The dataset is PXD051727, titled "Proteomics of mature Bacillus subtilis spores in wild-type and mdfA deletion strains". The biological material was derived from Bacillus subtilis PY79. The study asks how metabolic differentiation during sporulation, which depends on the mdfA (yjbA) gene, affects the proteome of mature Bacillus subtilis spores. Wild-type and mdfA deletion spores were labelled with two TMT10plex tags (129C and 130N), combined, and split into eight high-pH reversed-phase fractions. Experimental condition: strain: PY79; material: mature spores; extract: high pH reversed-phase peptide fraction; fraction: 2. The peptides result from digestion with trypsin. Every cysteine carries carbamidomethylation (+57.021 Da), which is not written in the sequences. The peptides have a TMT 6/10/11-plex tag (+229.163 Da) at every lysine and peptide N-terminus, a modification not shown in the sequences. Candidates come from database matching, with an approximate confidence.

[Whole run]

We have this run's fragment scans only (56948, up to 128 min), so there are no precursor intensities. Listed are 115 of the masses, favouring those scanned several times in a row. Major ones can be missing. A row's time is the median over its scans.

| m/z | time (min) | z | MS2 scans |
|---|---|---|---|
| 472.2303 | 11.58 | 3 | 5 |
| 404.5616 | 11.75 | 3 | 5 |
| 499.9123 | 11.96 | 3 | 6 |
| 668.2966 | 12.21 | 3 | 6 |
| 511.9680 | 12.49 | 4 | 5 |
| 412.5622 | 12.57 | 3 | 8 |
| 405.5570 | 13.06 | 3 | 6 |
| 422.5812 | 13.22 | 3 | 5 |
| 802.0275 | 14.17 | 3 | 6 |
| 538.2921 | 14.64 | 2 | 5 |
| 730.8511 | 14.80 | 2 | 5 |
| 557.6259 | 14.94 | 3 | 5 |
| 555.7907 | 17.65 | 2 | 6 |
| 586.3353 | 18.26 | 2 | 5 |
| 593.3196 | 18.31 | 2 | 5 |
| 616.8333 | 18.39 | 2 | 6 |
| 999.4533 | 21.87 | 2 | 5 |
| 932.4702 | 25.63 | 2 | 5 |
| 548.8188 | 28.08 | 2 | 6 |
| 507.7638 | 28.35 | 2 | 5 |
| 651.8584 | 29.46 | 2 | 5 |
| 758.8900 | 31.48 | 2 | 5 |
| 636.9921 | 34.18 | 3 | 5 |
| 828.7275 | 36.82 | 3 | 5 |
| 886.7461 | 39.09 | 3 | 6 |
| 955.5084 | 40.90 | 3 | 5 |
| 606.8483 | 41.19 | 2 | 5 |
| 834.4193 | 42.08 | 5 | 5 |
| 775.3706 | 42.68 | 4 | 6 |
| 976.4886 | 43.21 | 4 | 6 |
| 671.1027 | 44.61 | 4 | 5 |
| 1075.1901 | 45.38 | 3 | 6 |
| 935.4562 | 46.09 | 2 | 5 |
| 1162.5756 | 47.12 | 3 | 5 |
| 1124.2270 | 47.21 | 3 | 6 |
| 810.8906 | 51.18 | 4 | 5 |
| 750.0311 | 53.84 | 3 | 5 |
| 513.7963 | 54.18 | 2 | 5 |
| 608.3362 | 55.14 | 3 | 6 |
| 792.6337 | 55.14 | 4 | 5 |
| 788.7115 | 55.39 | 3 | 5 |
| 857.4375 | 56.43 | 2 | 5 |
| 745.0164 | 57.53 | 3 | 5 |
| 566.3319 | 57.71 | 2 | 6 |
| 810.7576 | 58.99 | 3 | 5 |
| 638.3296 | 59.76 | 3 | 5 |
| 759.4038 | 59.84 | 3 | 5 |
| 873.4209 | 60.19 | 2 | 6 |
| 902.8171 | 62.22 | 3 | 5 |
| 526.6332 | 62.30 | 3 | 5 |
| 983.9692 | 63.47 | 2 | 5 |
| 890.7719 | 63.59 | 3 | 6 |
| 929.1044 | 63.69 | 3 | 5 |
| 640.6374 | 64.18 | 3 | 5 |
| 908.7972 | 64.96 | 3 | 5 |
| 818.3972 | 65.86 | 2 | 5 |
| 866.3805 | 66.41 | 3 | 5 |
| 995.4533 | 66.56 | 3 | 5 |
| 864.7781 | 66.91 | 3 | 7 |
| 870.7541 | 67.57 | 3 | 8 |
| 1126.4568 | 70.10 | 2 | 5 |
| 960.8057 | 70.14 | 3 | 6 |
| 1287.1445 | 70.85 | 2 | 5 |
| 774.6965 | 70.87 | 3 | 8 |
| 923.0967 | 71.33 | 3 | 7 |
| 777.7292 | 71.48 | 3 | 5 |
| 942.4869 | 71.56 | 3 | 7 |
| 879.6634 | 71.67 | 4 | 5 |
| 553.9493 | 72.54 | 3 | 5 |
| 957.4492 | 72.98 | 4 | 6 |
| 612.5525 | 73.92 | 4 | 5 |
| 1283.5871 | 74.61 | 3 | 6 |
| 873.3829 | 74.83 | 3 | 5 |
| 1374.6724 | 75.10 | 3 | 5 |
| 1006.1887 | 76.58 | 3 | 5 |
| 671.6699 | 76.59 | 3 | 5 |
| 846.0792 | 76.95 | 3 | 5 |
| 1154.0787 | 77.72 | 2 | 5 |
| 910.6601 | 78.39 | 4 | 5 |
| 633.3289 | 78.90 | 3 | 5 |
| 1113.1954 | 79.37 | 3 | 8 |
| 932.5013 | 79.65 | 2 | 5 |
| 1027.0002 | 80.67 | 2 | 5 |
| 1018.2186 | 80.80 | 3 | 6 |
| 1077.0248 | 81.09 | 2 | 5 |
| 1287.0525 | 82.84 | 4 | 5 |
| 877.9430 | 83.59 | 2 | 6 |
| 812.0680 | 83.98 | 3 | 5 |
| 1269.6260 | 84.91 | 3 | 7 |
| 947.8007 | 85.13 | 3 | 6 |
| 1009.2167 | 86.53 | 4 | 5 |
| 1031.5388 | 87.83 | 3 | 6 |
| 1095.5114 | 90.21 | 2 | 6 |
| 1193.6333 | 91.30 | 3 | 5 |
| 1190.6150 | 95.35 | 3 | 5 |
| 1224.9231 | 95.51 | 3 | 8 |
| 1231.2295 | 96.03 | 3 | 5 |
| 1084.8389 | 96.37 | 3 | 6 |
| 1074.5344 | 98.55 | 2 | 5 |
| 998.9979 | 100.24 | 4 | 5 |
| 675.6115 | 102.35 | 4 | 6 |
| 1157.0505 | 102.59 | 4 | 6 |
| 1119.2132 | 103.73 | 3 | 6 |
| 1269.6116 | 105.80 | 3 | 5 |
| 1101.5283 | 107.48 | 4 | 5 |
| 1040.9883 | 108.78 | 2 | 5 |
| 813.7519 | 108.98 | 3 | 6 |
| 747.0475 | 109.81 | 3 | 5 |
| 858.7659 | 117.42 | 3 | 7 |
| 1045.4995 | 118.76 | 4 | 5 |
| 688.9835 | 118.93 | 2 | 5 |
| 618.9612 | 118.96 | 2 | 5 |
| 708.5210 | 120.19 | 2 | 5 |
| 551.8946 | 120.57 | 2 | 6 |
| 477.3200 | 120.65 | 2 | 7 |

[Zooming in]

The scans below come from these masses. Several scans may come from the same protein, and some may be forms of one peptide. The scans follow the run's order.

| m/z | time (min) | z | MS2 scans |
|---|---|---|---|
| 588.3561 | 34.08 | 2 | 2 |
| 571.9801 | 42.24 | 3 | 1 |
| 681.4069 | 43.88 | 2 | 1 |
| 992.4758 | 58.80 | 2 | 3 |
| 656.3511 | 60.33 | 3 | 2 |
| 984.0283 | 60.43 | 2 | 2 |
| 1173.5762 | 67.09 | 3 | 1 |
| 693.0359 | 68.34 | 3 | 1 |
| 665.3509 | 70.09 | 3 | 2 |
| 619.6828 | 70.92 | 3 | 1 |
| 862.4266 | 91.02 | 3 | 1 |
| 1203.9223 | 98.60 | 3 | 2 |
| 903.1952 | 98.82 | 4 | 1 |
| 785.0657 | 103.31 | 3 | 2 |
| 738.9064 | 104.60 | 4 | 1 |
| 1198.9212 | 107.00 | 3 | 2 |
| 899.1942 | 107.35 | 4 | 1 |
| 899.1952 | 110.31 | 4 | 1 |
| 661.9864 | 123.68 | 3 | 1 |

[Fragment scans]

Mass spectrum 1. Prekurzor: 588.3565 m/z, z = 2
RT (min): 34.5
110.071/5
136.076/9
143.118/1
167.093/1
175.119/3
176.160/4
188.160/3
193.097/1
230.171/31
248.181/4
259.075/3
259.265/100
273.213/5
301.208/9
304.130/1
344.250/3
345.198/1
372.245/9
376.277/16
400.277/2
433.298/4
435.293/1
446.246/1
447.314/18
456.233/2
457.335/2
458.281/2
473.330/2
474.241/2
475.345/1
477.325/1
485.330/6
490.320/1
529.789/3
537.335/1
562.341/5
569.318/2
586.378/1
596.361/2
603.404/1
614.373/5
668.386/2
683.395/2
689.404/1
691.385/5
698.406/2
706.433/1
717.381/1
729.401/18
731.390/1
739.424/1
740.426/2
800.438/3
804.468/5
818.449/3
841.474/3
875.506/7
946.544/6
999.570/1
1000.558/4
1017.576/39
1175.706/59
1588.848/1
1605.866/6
First choice: AALEDAK
Certainty: 0.99
From: 3D-(3,5/4)-trihydroxycyclohexane-1,2-dione hydrolase (iolD, P42415)
Interpreted peaks: 376.277 y1; 447.314 y2; 562.341 y3; 691.385 y4; 804.468 y5; 875.506 y6; 301.208 b1; 372.245 b2; 485.330 b3; 614.373 b4; 729.401 b5; 800.438 b6; 596.361 b4-H2O; 273.213 a1; 344.250 a2; 457.335 a3; 586.378 a4; 1175.706 parent; 230.171 intact tag

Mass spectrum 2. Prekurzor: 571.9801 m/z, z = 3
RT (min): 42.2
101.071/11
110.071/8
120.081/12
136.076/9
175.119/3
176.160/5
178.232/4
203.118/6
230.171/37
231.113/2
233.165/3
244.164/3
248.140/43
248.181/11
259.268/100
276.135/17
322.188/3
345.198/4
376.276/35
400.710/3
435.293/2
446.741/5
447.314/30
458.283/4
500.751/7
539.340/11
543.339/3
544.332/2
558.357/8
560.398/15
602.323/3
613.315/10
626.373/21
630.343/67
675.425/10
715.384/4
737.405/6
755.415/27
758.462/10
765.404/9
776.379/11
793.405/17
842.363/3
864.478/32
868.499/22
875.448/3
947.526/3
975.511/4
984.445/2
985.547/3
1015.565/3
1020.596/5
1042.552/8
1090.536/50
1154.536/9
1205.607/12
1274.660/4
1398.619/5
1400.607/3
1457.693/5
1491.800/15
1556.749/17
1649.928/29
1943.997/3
First choice: REDYVM(+15.99)DIAK
Certainty: 0.99
From: Transcriptional repressor CcpN (ccpN, O34994)
Interpreted peaks: 376.276 y1; 447.314 y2; 560.398 y3; 675.425 y4; 630.343 b3; 793.405 b4; 446.741 b5^2; 1154.536 b7; 758.462 y5-CH4SO; 1020.596 y7-CH4SO; 613.315 b3-NH3; 776.379 b4-NH3; 875.448 b5-NH3; 975.511 b6-CH4SO; 1090.536 b7-CH4SO; 1274.660 b9-CH4SO; 136.076 Imm-Y; 230.171 intact tag

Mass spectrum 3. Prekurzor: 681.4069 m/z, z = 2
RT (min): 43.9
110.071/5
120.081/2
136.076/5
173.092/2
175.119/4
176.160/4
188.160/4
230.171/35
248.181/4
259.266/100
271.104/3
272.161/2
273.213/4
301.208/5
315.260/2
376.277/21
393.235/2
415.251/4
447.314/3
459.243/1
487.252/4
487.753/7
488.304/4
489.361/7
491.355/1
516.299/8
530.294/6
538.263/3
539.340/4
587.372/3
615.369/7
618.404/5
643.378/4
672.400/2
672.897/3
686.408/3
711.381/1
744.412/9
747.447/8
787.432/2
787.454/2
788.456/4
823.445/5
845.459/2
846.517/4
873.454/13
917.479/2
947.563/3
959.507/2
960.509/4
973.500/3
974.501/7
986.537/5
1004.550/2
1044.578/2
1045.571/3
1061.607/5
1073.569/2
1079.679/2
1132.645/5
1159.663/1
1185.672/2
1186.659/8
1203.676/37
First choice: ANTVEELK
Certainty: 0.99
From: 3D-(3,5/4)-trihydroxycyclohexane-1,2-dione hydrolase (iolD, P42415)
Interpreted peaks: 376.277 y1; 489.361 y2; 618.404 y3; 747.447 y4; 846.517 y5; 947.563 y6; 1061.607 y7; 301.208 b1; 415.251 b2; 516.299 b3; 615.369 b4; 744.412 b5; 873.454 b6; 986.537 b7; 1044.578 y7-NH3; 273.213 a1; 488.304 a3; 587.372 a4; 845.459 a6; 672.400 parent-H2O^2; 672.897 parent-NH3^2; 230.171 intact tag

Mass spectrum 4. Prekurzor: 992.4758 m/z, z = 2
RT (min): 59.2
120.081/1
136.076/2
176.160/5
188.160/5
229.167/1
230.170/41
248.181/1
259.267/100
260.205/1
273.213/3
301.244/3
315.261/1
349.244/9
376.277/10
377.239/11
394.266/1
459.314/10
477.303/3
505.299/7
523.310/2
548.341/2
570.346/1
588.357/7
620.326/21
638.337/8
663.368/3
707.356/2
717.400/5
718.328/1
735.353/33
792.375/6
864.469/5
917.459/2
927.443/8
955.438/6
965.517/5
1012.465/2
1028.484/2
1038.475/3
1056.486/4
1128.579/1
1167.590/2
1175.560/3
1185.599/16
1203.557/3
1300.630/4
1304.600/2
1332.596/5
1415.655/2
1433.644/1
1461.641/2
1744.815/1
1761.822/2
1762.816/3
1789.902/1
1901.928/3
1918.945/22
First choice: FQDN(+0.98)GYTFEEM(+15.99)K
Certainty: 0.99
From: Aspartate-semialdehyde dehydrogenase (asd, Q04797)
Interpreted peaks: 376.277 y1; 523.310 y2; 377.239 b1; 505.299 b2; 620.326 b3; 735.353 b4; 792.375 b5; 955.438 b6; 1056.486 b7; 1203.557 b8; 1332.596 b9; 1461.641 b10; 459.314 y2-CH4SO; 588.357 y3-CH4SO; 717.400 y4-CH4SO; 864.469 y5-CH4SO; 965.517 y6-CH4SO; 1128.579 y7-CH4SO; 1175.560 y7-NH3; 1185.599 y8-CH4SO; 1300.630 y9-CH4SO; 1415.655 y10-CH4SO; 718.328 b4-NH3; 1038.475 b7-H2O; 349.244 a1; 477.303 a2; 707.356 a4; 927.443 a6; 1028.484 a7; 1304.600 a9; 1433.644 a10; 120.081 Imm-F; 136.076 Imm-Y; 230.170 intact tag

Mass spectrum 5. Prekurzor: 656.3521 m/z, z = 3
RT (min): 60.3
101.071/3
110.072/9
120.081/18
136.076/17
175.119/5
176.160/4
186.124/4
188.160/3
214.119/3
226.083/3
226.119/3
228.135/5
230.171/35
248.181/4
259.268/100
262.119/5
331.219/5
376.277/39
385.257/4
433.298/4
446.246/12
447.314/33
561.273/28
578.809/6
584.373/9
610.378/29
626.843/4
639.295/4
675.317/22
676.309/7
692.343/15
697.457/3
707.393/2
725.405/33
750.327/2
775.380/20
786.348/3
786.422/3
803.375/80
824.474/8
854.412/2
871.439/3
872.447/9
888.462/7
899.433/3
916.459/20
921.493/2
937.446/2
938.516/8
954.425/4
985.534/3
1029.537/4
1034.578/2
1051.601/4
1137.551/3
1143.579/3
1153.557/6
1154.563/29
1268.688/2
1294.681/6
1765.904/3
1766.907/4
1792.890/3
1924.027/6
First choice: TDDNQILNVDYAK
Certainty: 0.99
From: 3D-(3,5/4)-trihydroxycyclohexane-1,2-dione hydrolase (iolD, P42415)
Interpreted peaks: 376.277 y1; 447.314 y2; 610.378 y3; 725.405 y4; 824.474 y5; 938.516 y6; 1051.601 y7; 331.219 b1; 446.246 b2; 561.273 b3; 675.317 b4; 803.375 b5; 916.459 b6; 1029.537 b7; 1143.579 b8; 707.393 y4-H2O; 921.493 y6-NH3; 1034.578 y7-NH3; 786.348 b5-NH3; 899.433 b6-NH3; 775.380 a5; 888.462 a6; 186.124 internal NV-CO; 214.119 internal NV; 228.135 internal LN; 101.071 Imm-Q; 136.076 Imm-Y; 230.171 intact tag

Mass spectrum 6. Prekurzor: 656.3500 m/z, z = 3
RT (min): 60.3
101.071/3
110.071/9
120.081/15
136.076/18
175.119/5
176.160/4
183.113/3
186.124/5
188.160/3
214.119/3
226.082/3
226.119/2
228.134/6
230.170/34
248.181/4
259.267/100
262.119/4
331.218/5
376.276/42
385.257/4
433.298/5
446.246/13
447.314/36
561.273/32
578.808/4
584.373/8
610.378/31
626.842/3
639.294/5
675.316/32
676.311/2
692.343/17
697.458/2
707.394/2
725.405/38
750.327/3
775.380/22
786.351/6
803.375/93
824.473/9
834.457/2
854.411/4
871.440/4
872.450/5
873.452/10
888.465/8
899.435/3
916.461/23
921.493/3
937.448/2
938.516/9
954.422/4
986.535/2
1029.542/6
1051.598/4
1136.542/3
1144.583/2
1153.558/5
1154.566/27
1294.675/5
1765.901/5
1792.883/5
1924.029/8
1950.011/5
The same precursor as scan 5 and at about the same time. Shared peaks include scan 5's b7, y1, y2, y3, y4, y5, y6 and y7.
First choice: TDDNQILNVDYAK
Certainty: 0.90
From: 3D-(3,5/4)-trihydroxycyclohexane-1,2-dione hydrolase (iolD, P42415)
Interpreted peaks: 376.276 y1; 447.314 y2; 610.378 y3; 725.405 y4; 824.473 y5; 938.516 y6; 1051.598 y7; 331.218 b1; 446.246 b2; 561.273 b3; 675.316 b4; 803.375 b5; 916.461 b6; 1029.542 b7; 707.394 y4-H2O; 921.493 y6-NH3; 786.351 b5-NH3; 899.435 b6-NH3; 775.380 a5; 888.465 a6; 186.124 internal NV-CO; 214.119 internal NV; 228.134 internal LN; 101.071 Imm-Q; 136.076 Imm-Y; 230.170 intact tag

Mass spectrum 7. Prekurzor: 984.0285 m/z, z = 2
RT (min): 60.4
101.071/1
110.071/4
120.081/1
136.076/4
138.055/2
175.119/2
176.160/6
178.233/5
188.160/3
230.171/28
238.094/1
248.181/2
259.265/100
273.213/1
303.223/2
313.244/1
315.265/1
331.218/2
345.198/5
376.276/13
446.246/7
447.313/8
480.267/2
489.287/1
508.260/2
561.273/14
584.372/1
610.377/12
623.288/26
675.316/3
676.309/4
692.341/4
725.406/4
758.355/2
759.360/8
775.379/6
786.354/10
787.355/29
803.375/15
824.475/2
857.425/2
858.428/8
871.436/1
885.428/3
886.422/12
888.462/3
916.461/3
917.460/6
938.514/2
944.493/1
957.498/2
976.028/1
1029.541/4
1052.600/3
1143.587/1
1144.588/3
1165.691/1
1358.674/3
Same neutral mass as scan 5, in a different charge state and at about the same time. Shared peaks include that scan's b7, b8, y1, y2, y3, y4, y5 and y6.
First choice: TDDNQILNVDYAK
Certainty: 0.99
From: 3D-(3,5/4)-trihydroxycyclohexane-1,2-dione hydrolase (iolD, P42415)
Interpreted peaks: 376.276 y1; 447.313 y2; 610.377 y3; 725.406 y4; 824.475 y5; 938.514 y6; 331.218 b1; 446.246 b2; 561.273 b3; 675.316 b4; 803.375 b5; 916.461 b6; 1029.541 b7; 1143.587 b8; 786.354 b5-NH3; 303.223 a1; 775.379 a5; 888.462 a6; 101.071 Imm-Q; 136.076 Imm-Y; 230.171 intact tag

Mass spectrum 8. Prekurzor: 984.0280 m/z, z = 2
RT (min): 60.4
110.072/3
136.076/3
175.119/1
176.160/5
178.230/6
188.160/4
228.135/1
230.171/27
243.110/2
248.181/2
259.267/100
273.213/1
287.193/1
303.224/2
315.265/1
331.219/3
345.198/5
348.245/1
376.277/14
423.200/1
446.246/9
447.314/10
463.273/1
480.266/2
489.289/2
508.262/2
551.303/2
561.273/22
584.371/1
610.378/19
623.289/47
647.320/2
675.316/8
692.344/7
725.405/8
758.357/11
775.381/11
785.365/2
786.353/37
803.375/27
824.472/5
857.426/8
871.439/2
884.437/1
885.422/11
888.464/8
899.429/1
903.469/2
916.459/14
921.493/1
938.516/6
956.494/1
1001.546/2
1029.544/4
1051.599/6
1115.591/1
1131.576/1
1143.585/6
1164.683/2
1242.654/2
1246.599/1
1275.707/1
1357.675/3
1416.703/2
The same precursor as scan 7 and at about the same time. The peaks in common include that scan's b7, b8, y1, y2, y3, y4, y5 and y6.
First choice: TDDNQILNVDYAK
Certainty: 0.99
From: 3D-(3,5/4)-trihydroxycyclohexane-1,2-dione hydrolase (iolD, P42415)
Interpreted peaks: 376.277 y1; 447.314 y2; 610.378 y3; 725.405 y4; 824.472 y5; 938.516 y6; 1051.599 y7; 1164.683 y8; 331.219 b1; 446.246 b2; 561.273 b3; 675.316 b4; 803.375 b5; 916.459 b6; 1029.544 b7; 1143.585 b8; 1242.654 b9; 1357.675 b10; 921.493 y6-NH3; 1275.707 y9-NH3; 785.365 b5-H2O; 786.353 b5-NH3; 899.429 b6-NH3; 303.224 a1; 647.320 a4; 775.381 a5; 888.464 a6; 1001.546 a7; 1115.591 a8; 228.135 internal LN; 243.110 internal NQ; 136.076 Imm-Y; 230.171 intact tag

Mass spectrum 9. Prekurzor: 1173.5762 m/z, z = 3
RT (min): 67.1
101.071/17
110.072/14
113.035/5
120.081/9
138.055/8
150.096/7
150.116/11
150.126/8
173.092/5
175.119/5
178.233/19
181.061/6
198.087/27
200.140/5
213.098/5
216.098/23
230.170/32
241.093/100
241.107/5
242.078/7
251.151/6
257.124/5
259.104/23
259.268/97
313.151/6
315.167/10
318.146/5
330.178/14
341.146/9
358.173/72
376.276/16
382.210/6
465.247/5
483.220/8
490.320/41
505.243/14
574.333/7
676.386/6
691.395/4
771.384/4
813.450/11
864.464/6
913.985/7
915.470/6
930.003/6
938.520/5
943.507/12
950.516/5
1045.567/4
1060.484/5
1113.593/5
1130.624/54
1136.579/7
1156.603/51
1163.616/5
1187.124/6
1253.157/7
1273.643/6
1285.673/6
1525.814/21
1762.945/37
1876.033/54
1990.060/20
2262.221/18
First choice: unassigned

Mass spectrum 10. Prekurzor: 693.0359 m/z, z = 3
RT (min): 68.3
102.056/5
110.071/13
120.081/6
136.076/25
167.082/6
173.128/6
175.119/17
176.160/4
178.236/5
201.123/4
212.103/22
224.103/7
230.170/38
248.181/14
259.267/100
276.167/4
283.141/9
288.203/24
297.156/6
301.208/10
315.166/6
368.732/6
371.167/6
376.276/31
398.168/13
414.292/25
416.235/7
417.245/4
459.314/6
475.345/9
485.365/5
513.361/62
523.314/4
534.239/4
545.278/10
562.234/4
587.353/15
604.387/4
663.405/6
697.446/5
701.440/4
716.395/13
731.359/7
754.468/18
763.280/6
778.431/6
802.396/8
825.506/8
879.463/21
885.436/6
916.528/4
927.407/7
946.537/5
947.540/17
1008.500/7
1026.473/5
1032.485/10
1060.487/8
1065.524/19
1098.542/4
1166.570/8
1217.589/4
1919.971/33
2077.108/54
First choice: ADEWATEIAEAEKR
Certainty: 0.90
From: Probable D-serine dehydratase (dsdA, P54555)
Interpreted peaks: 175.119 y1; 523.314 y7^2; 301.208 b1; 416.235 b2; 545.278 b3; 731.359 b4; 802.396 b5; 1032.485 b7; 885.436 b6-H2O; 2077.108 parent; 102.056 Imm-E; 230.170 intact tag

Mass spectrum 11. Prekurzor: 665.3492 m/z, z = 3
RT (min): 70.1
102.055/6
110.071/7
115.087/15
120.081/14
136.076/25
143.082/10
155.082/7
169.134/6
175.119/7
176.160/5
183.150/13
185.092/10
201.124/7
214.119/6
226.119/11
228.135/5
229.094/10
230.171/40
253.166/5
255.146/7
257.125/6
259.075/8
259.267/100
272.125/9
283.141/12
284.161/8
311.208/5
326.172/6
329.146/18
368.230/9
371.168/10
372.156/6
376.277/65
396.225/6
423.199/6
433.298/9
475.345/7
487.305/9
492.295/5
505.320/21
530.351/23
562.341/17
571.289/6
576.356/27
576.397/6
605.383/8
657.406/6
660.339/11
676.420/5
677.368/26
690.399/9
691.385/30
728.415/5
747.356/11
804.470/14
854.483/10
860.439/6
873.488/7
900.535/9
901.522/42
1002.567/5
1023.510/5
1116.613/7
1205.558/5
First choice: ICDELSEELATQK
Certainty: 0.90
From: Uncharacterized protein YhaI (yhaI, O07517)
Interpreted peaks: 376.277 y1; 605.383 y3; 676.420 y4; 747.356 b4; 860.439 b5; 1205.558 b8; 487.305 y2-NH3; 900.535 y6-H2O; 901.522 y6-NH3; 1116.613 y8-H2O; 102.055 Imm-E; 230.171 intact tag

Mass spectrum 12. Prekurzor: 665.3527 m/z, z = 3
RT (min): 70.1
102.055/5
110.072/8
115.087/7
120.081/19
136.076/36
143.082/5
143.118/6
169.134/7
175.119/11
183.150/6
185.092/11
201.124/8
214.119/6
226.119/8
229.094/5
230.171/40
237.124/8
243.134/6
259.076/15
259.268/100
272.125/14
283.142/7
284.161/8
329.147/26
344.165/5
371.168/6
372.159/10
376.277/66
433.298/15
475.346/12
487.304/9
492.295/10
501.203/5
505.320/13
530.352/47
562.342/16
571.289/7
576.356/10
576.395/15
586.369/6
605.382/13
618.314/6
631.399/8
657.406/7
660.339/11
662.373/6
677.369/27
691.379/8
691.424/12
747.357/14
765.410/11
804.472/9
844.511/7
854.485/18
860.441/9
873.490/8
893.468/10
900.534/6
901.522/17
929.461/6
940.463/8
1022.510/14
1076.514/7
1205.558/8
The same precursor as scan 11 and at about the same time. Shared peaks include that scan's b4, b5, b8, y1 and y3.
First choice: ICDELSEELATQK
Certainty: 0.99
From: Uncharacterized protein YhaI (yhaI, O07517)
Interpreted peaks: 376.277 y1; 605.382 y3; 618.314 b3; 747.357 b4; 860.441 b5; 1076.514 b7; 1205.558 b8; 487.304 y2-NH3; 900.534 y6-H2O; 901.522 y6-NH3; 929.461 b6-H2O; 102.055 Imm-E; 230.171 intact tag

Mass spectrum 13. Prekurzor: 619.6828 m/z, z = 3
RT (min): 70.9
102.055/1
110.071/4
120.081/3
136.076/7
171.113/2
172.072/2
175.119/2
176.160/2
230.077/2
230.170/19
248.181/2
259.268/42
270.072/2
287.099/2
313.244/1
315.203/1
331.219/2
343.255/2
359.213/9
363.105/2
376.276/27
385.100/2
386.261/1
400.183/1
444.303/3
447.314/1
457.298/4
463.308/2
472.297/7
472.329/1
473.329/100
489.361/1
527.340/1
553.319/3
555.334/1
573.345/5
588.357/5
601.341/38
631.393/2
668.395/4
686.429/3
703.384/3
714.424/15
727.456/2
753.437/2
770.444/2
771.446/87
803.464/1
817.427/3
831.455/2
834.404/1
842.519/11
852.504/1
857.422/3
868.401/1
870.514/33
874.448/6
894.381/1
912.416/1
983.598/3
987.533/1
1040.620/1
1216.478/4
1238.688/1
First choice: EIEIGVLGNDDPK
Certainty: 0.99
From: D-alanine--D-alanine ligase (ddl, P96612)
Interpreted peaks: 376.276 y1; 473.329 y2; 588.357 y3; 703.384 y4; 817.427 y5; 874.448 y6; 987.533 y7; 359.213 b1; 472.297 b2; 601.341 b3; 714.424 b4; 771.446 b5; 870.514 b6; 983.598 b7; 1040.620 b8; 857.422 y6-NH3; 1238.688 y10-H2O; 753.437 b5-H2O; 852.504 b6-H2O; 331.219 a1; 444.303 a2; 573.345 a3; 686.429 a4; 842.519 a6; 171.113 internal IG; 172.072 internal GN; 230.077 internal ND; 287.099 internal GND; 400.183 internal LGND; 102.055 Imm-E; 230.170 intact tag

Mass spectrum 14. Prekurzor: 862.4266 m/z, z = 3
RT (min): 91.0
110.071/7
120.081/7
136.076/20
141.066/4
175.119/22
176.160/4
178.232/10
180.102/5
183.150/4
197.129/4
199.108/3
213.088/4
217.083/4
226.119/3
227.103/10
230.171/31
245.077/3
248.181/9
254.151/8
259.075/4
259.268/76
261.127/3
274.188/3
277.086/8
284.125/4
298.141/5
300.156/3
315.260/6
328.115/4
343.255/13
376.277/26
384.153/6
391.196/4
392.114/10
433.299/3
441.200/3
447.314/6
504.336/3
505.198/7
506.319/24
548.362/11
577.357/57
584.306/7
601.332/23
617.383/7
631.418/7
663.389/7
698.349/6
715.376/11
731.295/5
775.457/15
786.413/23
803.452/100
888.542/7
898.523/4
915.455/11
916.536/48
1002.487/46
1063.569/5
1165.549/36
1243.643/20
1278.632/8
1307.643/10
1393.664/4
First choice: IYAPELM(+15.99)EDLYSEANPLTDR
Certainty: 0.99
From: Transcriptional regulatory protein DesR (desR, O34723)
Interpreted peaks: 175.119 y1; 391.196 y3; 601.332 y5; 715.376 y6; 786.413 y7; 915.455 y8; 1002.487 y9; 1165.549 y10; 1278.632 y11; 1393.664 y12; 343.255 b1; 506.319 b2; 577.357 b3; 803.452 b5; 916.536 b6; 1063.569 b7; 1307.643 b9; 584.306 y5-NH3; 698.349 y6-NH3; 898.523 b6-H2O; 1243.643 b9-CH4SO; 315.260 a1; 775.457 a5; 888.542 a6; 199.108 internal PE-CO; 217.083 internal SE; 227.103 internal PE; 245.077 internal ED; 259.075 internal M(+15.99)E-H2O; 261.127 internal LM(+15.99); 277.086 internal M(+15.99)E; 298.141 internal APE; 392.114 internal M(+15.99)ED; 505.198 internal LM(+15.99)ED; 731.295 internal PELM(+15.99)ED; 136.076 Imm-Y; 230.171 intact tag

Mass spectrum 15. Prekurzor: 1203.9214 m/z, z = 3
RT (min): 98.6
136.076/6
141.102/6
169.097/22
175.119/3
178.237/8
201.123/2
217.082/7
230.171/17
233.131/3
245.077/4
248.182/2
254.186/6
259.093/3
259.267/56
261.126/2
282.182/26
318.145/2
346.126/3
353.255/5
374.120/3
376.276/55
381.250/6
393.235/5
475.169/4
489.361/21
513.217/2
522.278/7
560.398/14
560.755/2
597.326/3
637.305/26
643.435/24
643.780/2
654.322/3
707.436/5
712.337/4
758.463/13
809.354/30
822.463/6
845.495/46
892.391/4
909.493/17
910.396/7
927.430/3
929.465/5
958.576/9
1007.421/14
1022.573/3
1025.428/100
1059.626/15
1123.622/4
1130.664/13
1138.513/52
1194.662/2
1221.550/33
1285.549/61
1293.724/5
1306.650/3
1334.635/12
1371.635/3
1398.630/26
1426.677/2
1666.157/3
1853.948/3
First choice: YEDGDTDLM(+15.99)IPAIVTDEEYATISDM(+15.99)AIK
Certainty: 0.99
From: D-alanine--D-alanine ligase (ddl, P96612)
Interpreted peaks: 376.276 y1; 489.361 y2; 560.398 y3; 707.436 y4; 822.463 y5; 909.493 y6; 1022.573 y7; 1123.622 y8; 1194.662 y9; 393.235 b1; 522.278 b2; 637.305 b3; 809.354 b5; 910.396 b6; 1025.428 b7; 1138.513 b8; 1285.549 b9; 1398.630 b10; 643.435 y4-CH4SO; 758.463 y5-CH4SO; 845.495 y6-CH4SO; 958.576 y7-CH4SO; 1059.626 y8-CH4SO; 1130.664 y9-CH4SO; 1293.724 y10-CH4SO; 892.391 b6-H2O; 1007.421 b7-H2O; 1221.550 b9-CH4SO; 1334.635 b10-CH4SO; 141.102 internal PA-CO; 169.097 internal PA; 201.123 internal VT; 217.082 internal DT; 233.131 internal LM(+15.99)-CO; 245.077 internal ED; 259.093 internal EE; 261.126 internal LM(+15.99); 282.182 internal IPA; 346.126 internal TDE; 374.120 internal DEE; 381.250 internal PAIV; 475.169 internal TDEE; 597.326 internal PAIVTD; 136.076 Imm-Y; 230.171 intact tag

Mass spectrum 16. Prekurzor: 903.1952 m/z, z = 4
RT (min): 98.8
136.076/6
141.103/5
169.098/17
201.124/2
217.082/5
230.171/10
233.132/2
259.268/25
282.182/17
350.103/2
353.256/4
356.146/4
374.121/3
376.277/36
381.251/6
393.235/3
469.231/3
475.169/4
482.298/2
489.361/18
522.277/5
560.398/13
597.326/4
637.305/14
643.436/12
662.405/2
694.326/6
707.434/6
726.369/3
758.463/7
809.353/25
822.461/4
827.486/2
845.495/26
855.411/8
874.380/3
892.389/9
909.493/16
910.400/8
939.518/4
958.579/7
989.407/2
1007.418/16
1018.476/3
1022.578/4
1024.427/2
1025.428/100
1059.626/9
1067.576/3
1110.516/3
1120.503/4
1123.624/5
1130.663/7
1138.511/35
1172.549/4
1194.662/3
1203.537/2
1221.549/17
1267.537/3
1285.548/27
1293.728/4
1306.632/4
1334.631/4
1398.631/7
Same neutral mass as scan 15, in a different charge state and at about the same time. The peaks in common include scan 15's y2, y3, y4, y5, y6, y7, y8 and y9.
First choice: YEDGDTDLM(+15.99)IPAIVTDEEYATISDM(+15.99)AIK
Certainty: 0.99
From: D-alanine--D-alanine ligase (ddl, P96612)
Interpreted peaks: 376.277 y1; 489.361 y2; 560.398 y3; 707.434 y4; 822.461 y5; 909.493 y6; 1022.578 y7; 1123.624 y8; 1194.662 y9; 393.235 b1; 522.277 b2; 637.305 b3; 694.326 b4; 809.353 b5; 910.400 b6; 1025.428 b7; 1138.511 b8; 1285.548 b9; 1398.631 b10; 643.436 y4-CH4SO; 758.463 y5-CH4SO; 845.495 y6-CH4SO; 958.579 y7-CH4SO; 1059.626 y8-CH4SO; 1130.663 y9-CH4SO; 1293.728 y10-CH4SO; 892.389 b6-H2O; 1007.418 b7-H2O; 1120.503 b8-H2O; 1221.549 b9-CH4SO; 1267.537 b9-H2O; 1334.631 b10-CH4SO; 1110.516 a8; 141.103 internal PA-CO; 169.098 internal PA; 201.124 internal VT; 217.082 internal DT; 282.182 internal IPA; 350.103 internal SDM(+15.99); 374.121 internal DEE; 381.251 internal PAIV; 475.169 internal TDEE; 482.298 internal PAIVT; 597.326 internal PAIVTD; 136.076 Imm-Y; 230.171 intact tag

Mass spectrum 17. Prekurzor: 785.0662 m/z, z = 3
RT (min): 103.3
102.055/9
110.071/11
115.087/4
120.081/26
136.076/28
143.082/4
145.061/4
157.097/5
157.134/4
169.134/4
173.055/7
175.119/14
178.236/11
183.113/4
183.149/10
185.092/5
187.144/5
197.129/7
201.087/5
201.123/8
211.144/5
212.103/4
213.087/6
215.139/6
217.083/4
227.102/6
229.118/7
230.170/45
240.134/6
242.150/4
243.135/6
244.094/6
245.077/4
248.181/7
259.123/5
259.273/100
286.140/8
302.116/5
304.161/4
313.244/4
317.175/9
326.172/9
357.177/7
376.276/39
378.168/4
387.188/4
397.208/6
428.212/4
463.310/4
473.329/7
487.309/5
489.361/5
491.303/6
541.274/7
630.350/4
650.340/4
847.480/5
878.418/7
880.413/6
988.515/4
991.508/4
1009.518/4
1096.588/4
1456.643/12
First choice: unknown

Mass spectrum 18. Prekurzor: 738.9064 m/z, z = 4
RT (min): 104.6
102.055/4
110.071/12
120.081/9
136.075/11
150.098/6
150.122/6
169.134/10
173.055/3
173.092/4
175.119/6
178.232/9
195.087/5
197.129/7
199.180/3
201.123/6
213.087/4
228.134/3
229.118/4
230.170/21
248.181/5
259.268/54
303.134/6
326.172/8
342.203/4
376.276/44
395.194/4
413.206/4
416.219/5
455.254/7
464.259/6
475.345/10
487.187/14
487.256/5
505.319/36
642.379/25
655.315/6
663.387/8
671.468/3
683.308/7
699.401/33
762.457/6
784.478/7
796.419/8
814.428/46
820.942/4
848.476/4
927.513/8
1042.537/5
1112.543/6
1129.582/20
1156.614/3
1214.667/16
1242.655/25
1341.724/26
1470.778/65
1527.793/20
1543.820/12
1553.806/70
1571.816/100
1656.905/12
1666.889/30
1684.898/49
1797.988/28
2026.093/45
First choice: IEEREENIVETLLLDLN(+0.98)GHEK
Certainty: 0.99
From: Putative hydrolase YtaP (ytaP, O34973)
Interpreted peaks: 376.276 y1; 505.319 y2; 642.379 y3; 699.401 y4; 814.428 y5; 927.513 y6; 464.259 y6^2; 1042.537 y7; 1242.655 b8; 1341.724 b9; 1470.778 b10; 1571.816 b11; 1684.898 b12; 1797.988 b13; 2026.093 b15; 796.419 y5-H2O; 455.254 y6-H2O^2; 1112.543 b7-NH3; 1553.806 b11-H2O; 1666.889 b12-H2O; 1214.667 a8; 1543.820 a11; 1656.905 a12; 173.055 internal N(+0.98)G; 195.087 internal GH; 201.123 internal VE-CO; 228.134 internal NI; 229.118 internal VE; 342.203 internal IVE; 102.055 Imm-E; 110.071 Imm-H; 230.170 intact tag

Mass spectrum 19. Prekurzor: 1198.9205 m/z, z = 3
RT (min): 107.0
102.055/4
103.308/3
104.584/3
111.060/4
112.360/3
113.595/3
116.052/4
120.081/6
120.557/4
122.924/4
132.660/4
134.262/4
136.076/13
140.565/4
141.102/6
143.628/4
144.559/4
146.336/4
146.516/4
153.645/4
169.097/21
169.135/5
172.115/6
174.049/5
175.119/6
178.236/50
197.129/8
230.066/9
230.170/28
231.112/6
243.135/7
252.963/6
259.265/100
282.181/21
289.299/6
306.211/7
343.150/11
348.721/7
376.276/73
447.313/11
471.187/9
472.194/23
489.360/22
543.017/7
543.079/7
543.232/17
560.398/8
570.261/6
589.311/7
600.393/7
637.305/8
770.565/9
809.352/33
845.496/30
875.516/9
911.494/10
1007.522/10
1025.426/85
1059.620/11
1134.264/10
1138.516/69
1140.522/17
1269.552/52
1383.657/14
First choice: YEDGDTDLMIPAIVTDEEYATISDM(+15.99)AIK via the M+1 peak
Certainty: 0.90
From: D-alanine--D-alanine ligase (ddl, P96612)
Interpreted peaks: 376.276 y1; 489.360 y2; 560.398 y3; 637.305 b3; 809.352 b5; 1025.426 b7; 1138.516 b8; 1269.552 b9; 845.496 y6-CH4SO; 1059.620 y8-CH4SO; 282.181 internal IPA; 102.055 Imm-E; 136.076 Imm-Y; 230.170 intact tag

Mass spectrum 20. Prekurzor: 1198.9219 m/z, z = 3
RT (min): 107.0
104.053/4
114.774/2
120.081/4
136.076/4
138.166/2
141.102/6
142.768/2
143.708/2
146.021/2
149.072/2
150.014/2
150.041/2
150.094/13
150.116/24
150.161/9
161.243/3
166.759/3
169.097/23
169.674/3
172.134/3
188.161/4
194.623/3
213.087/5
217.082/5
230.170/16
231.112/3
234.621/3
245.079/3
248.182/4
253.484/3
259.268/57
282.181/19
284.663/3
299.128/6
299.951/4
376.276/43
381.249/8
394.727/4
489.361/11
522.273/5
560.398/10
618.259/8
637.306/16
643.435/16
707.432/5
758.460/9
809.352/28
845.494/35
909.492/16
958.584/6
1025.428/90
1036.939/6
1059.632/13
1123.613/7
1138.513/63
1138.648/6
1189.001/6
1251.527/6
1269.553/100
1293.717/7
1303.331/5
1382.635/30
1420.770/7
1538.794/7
First choice: YEDGDTDLMIPAIVTDEEYATISDM(+15.99)AIK via the M+1 peak
Certainty: 0.90
From: D-alanine--D-alanine ligase (ddl, P96612)
Interpreted peaks: 376.276 y1; 489.361 y2; 560.398 y3; 707.432 y4; 909.492 y6; 522.273 b2; 637.306 b3; 809.352 b5; 1025.428 b7; 1138.513 b8; 1269.553 b9; 1382.635 b10; 643.435 y4-CH4SO; 758.460 y5-CH4SO; 845.494 y6-CH4SO; 958.584 y7-CH4SO; 1059.632 y8-CH4SO; 141.102 internal PA-CO; 169.097 internal PA; 217.082 internal DT; 245.079 internal ED; 282.181 internal IPA; 381.249 internal PAIV; 104.053 Imm-M; 136.076 Imm-Y; 230.170 intact tag

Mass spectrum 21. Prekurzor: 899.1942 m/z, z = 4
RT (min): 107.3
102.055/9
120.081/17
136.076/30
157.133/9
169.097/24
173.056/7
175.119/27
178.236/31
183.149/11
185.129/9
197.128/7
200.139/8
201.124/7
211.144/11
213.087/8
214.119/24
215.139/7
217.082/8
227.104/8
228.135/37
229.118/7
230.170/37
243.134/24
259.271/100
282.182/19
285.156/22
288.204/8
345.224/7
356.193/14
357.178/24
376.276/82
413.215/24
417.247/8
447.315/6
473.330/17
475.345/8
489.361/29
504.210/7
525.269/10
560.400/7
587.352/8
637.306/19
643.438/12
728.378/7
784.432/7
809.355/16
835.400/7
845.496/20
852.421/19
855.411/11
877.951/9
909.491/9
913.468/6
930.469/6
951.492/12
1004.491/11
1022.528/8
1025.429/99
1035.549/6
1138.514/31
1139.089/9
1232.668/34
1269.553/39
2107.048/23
Compared with scan 15, the neutral mass is about 15.99 Da lighter. Shared peaks include scan 15's b3, b5, b7, b8, y1, y2, y3 and y6. Shifted by that mass: scan 15's b9 to 1269.553.
First choice: YEDGDTDLMIPAIVTDEEYATISDM(+15.99)AIK
Certainty: 0.90
From: D-alanine--D-alanine ligase (ddl, P96612)
Interpreted peaks: 376.276 y1; 489.361 y2; 560.400 y3; 909.491 y6; 1022.528 y16^2; 637.306 b3; 809.355 b5; 1025.429 b7; 1138.514 b8; 1269.553 b9; 643.438 y4-CH4SO; 845.496 y6-CH4SO; 282.182 internal IPA; 102.055 Imm-E; 136.076 Imm-Y; 230.170 intact tag

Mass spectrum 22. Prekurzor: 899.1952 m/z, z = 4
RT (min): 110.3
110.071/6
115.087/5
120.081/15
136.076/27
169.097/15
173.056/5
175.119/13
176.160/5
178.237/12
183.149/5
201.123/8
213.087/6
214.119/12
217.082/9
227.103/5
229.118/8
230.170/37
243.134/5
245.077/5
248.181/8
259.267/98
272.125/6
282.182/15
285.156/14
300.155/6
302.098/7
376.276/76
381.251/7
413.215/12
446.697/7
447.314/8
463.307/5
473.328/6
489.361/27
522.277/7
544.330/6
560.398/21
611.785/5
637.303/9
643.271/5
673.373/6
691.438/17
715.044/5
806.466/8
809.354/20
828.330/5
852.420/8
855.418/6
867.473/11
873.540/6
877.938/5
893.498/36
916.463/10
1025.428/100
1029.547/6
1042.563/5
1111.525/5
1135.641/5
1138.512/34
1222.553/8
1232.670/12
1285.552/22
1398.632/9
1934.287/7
The same precursor as scan 21, but 3 min later. A modification may sit on another residue here, which would move the fragments between the two sites. Recurring here: that scan's b3, b5, b7, b8, y1, y2 and y3.
First choice: YEDGDTDLM(+15.99)IPAIVTDEEYATISDMAIK
Certainty: 0.90
From: D-alanine--D-alanine ligase (ddl, P96612)
Interpreted peaks: 376.276 y1; 489.361 y2; 560.398 y3; 691.438 y4; 806.466 y5; 893.498 y6; 522.277 b2; 637.303 b3; 809.354 b5; 1025.428 b7; 1138.512 b8; 1285.552 b9; 1398.632 b10; 169.097 internal PA; 173.056 internal DG; 201.123 internal VT; 217.082 internal DT; 229.118 internal DL; 245.077 internal ED; 282.182 internal IPA; 302.098 internal EDG; 381.251 internal PAIV; 136.076 Imm-Y; 230.170 intact tag

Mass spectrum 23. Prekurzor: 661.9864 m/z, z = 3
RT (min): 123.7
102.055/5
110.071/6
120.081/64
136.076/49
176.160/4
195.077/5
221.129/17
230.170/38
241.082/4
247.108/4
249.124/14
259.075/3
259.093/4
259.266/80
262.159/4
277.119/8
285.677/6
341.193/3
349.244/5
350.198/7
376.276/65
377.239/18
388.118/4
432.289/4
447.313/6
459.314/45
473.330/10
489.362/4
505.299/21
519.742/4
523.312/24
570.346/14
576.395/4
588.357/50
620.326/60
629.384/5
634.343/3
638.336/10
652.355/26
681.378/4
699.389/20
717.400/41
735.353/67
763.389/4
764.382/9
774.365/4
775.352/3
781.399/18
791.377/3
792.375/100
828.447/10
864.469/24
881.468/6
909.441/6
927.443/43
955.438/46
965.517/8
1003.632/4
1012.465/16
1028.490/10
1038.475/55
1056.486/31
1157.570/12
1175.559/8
The same neutral mass as scan 4, in a different charge state, but 64 min later. The peaks in common include scan 4's b2, b3, b4, b5, b6, b7, y1 and y2.
First choice: FQDN(+0.98)GYTFEEM(+15.99)K
Certainty: 0.99
From: Aspartate-semialdehyde dehydrogenase (asd, Q04797)
Interpreted peaks: 376.276 y1; 523.312 y2; 262.159 y2^2; 652.355 y3; 781.399 y4; 377.239 b1; 505.299 b2; 620.326 b3; 735.353 b4; 792.375 b5; 955.438 b6; 1056.486 b7; 459.314 y2-CH4SO; 588.357 y3-CH4SO; 634.343 y3-H2O; 717.400 y4-CH4SO; 763.389 y4-H2O; 864.469 y5-CH4SO; 965.517 y6-CH4SO; 1175.559 y7-NH3; 774.365 b5-H2O; 775.352 b5-NH3; 1038.475 b7-H2O; 349.244 a1; 764.382 a5; 927.443 a6; 1028.490 a7; 221.129 internal TF-CO; 241.082 internal EE-H2O; 249.124 internal TF; 259.093 internal EE; 277.119 internal FE; 102.055 Imm-E; 120.081 Imm-F; 136.076 Imm-Y; 230.170 intact tag

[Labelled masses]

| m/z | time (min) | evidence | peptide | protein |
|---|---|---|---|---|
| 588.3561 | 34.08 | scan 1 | AALEDAK | iolD |
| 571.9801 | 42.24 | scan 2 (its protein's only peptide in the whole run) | REDYVM(+15.99)DIAK | ccpN (rests on one peptide) |
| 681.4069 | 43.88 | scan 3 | ANTVEELK | iolD |
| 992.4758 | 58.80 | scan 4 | FQDN(+0.98)GYTFEEM(+15.99)K | asd |
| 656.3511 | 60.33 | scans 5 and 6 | TDDNQILNVDYAK | iolD |
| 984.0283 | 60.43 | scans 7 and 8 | TDDNQILNVDYAK | iolD |
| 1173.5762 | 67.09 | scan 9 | unknown | - |
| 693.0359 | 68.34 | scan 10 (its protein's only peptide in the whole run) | ADEWATEIAEAEKR | dsdA (rests on one peptide) |
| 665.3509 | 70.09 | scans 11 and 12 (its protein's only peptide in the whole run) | ICDELSEELATQK | yhaI (rests on one peptide) |
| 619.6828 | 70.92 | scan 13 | EIEIGVLGNDDPK | ddl |
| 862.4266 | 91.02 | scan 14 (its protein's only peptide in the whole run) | IYAPELM(+15.99)EDLYSEANPLTDR | desR (rests on one peptide) |
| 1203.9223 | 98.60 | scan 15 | YEDGDTDLM(+15.99)IPAIVTDEEYATISDM(+15.99)AIK | ddl |
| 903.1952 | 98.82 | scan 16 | YEDGDTDLM(+15.99)IPAIVTDEEYATISDM(+15.99)AIK | ddl |
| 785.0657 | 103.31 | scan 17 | unknown | - |
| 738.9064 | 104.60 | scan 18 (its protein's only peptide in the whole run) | IEEREENIVETLLLDLN(+0.98)GHEK | ytaP (rests on one peptide) |
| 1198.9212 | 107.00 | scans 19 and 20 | YEDGDTDLMIPAIVTDEEYATISDM(+15.99)AIK via the M+1 peak | ddl |
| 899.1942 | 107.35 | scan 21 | YEDGDTDLMIPAIVTDEEYATISDM(+15.99)AIK | ddl |
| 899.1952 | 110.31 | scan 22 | YEDGDTDLM(+15.99)IPAIVTDEEYATISDMAIK | ddl |
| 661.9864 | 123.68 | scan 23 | FQDN(+0.98)GYTFEEM(+15.99)K | asd |

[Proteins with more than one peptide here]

- Scans 1, 3, 5, 6, 7 and 8: 3 peptides of 3D-(3,5/4)-trihydroxycyclohexane-1,2-dione hydrolase (iolD, P42415). These scans cover residues 544-556 and 568-582 of its 637 residues.
- Scans 13, 15, 16, 19, 20, 21 and 22: 2 peptides of D-alanine--D-alanine ligase (ddl, P96612). These scans cover residues 219-231 and 251-278 of its 354 residues.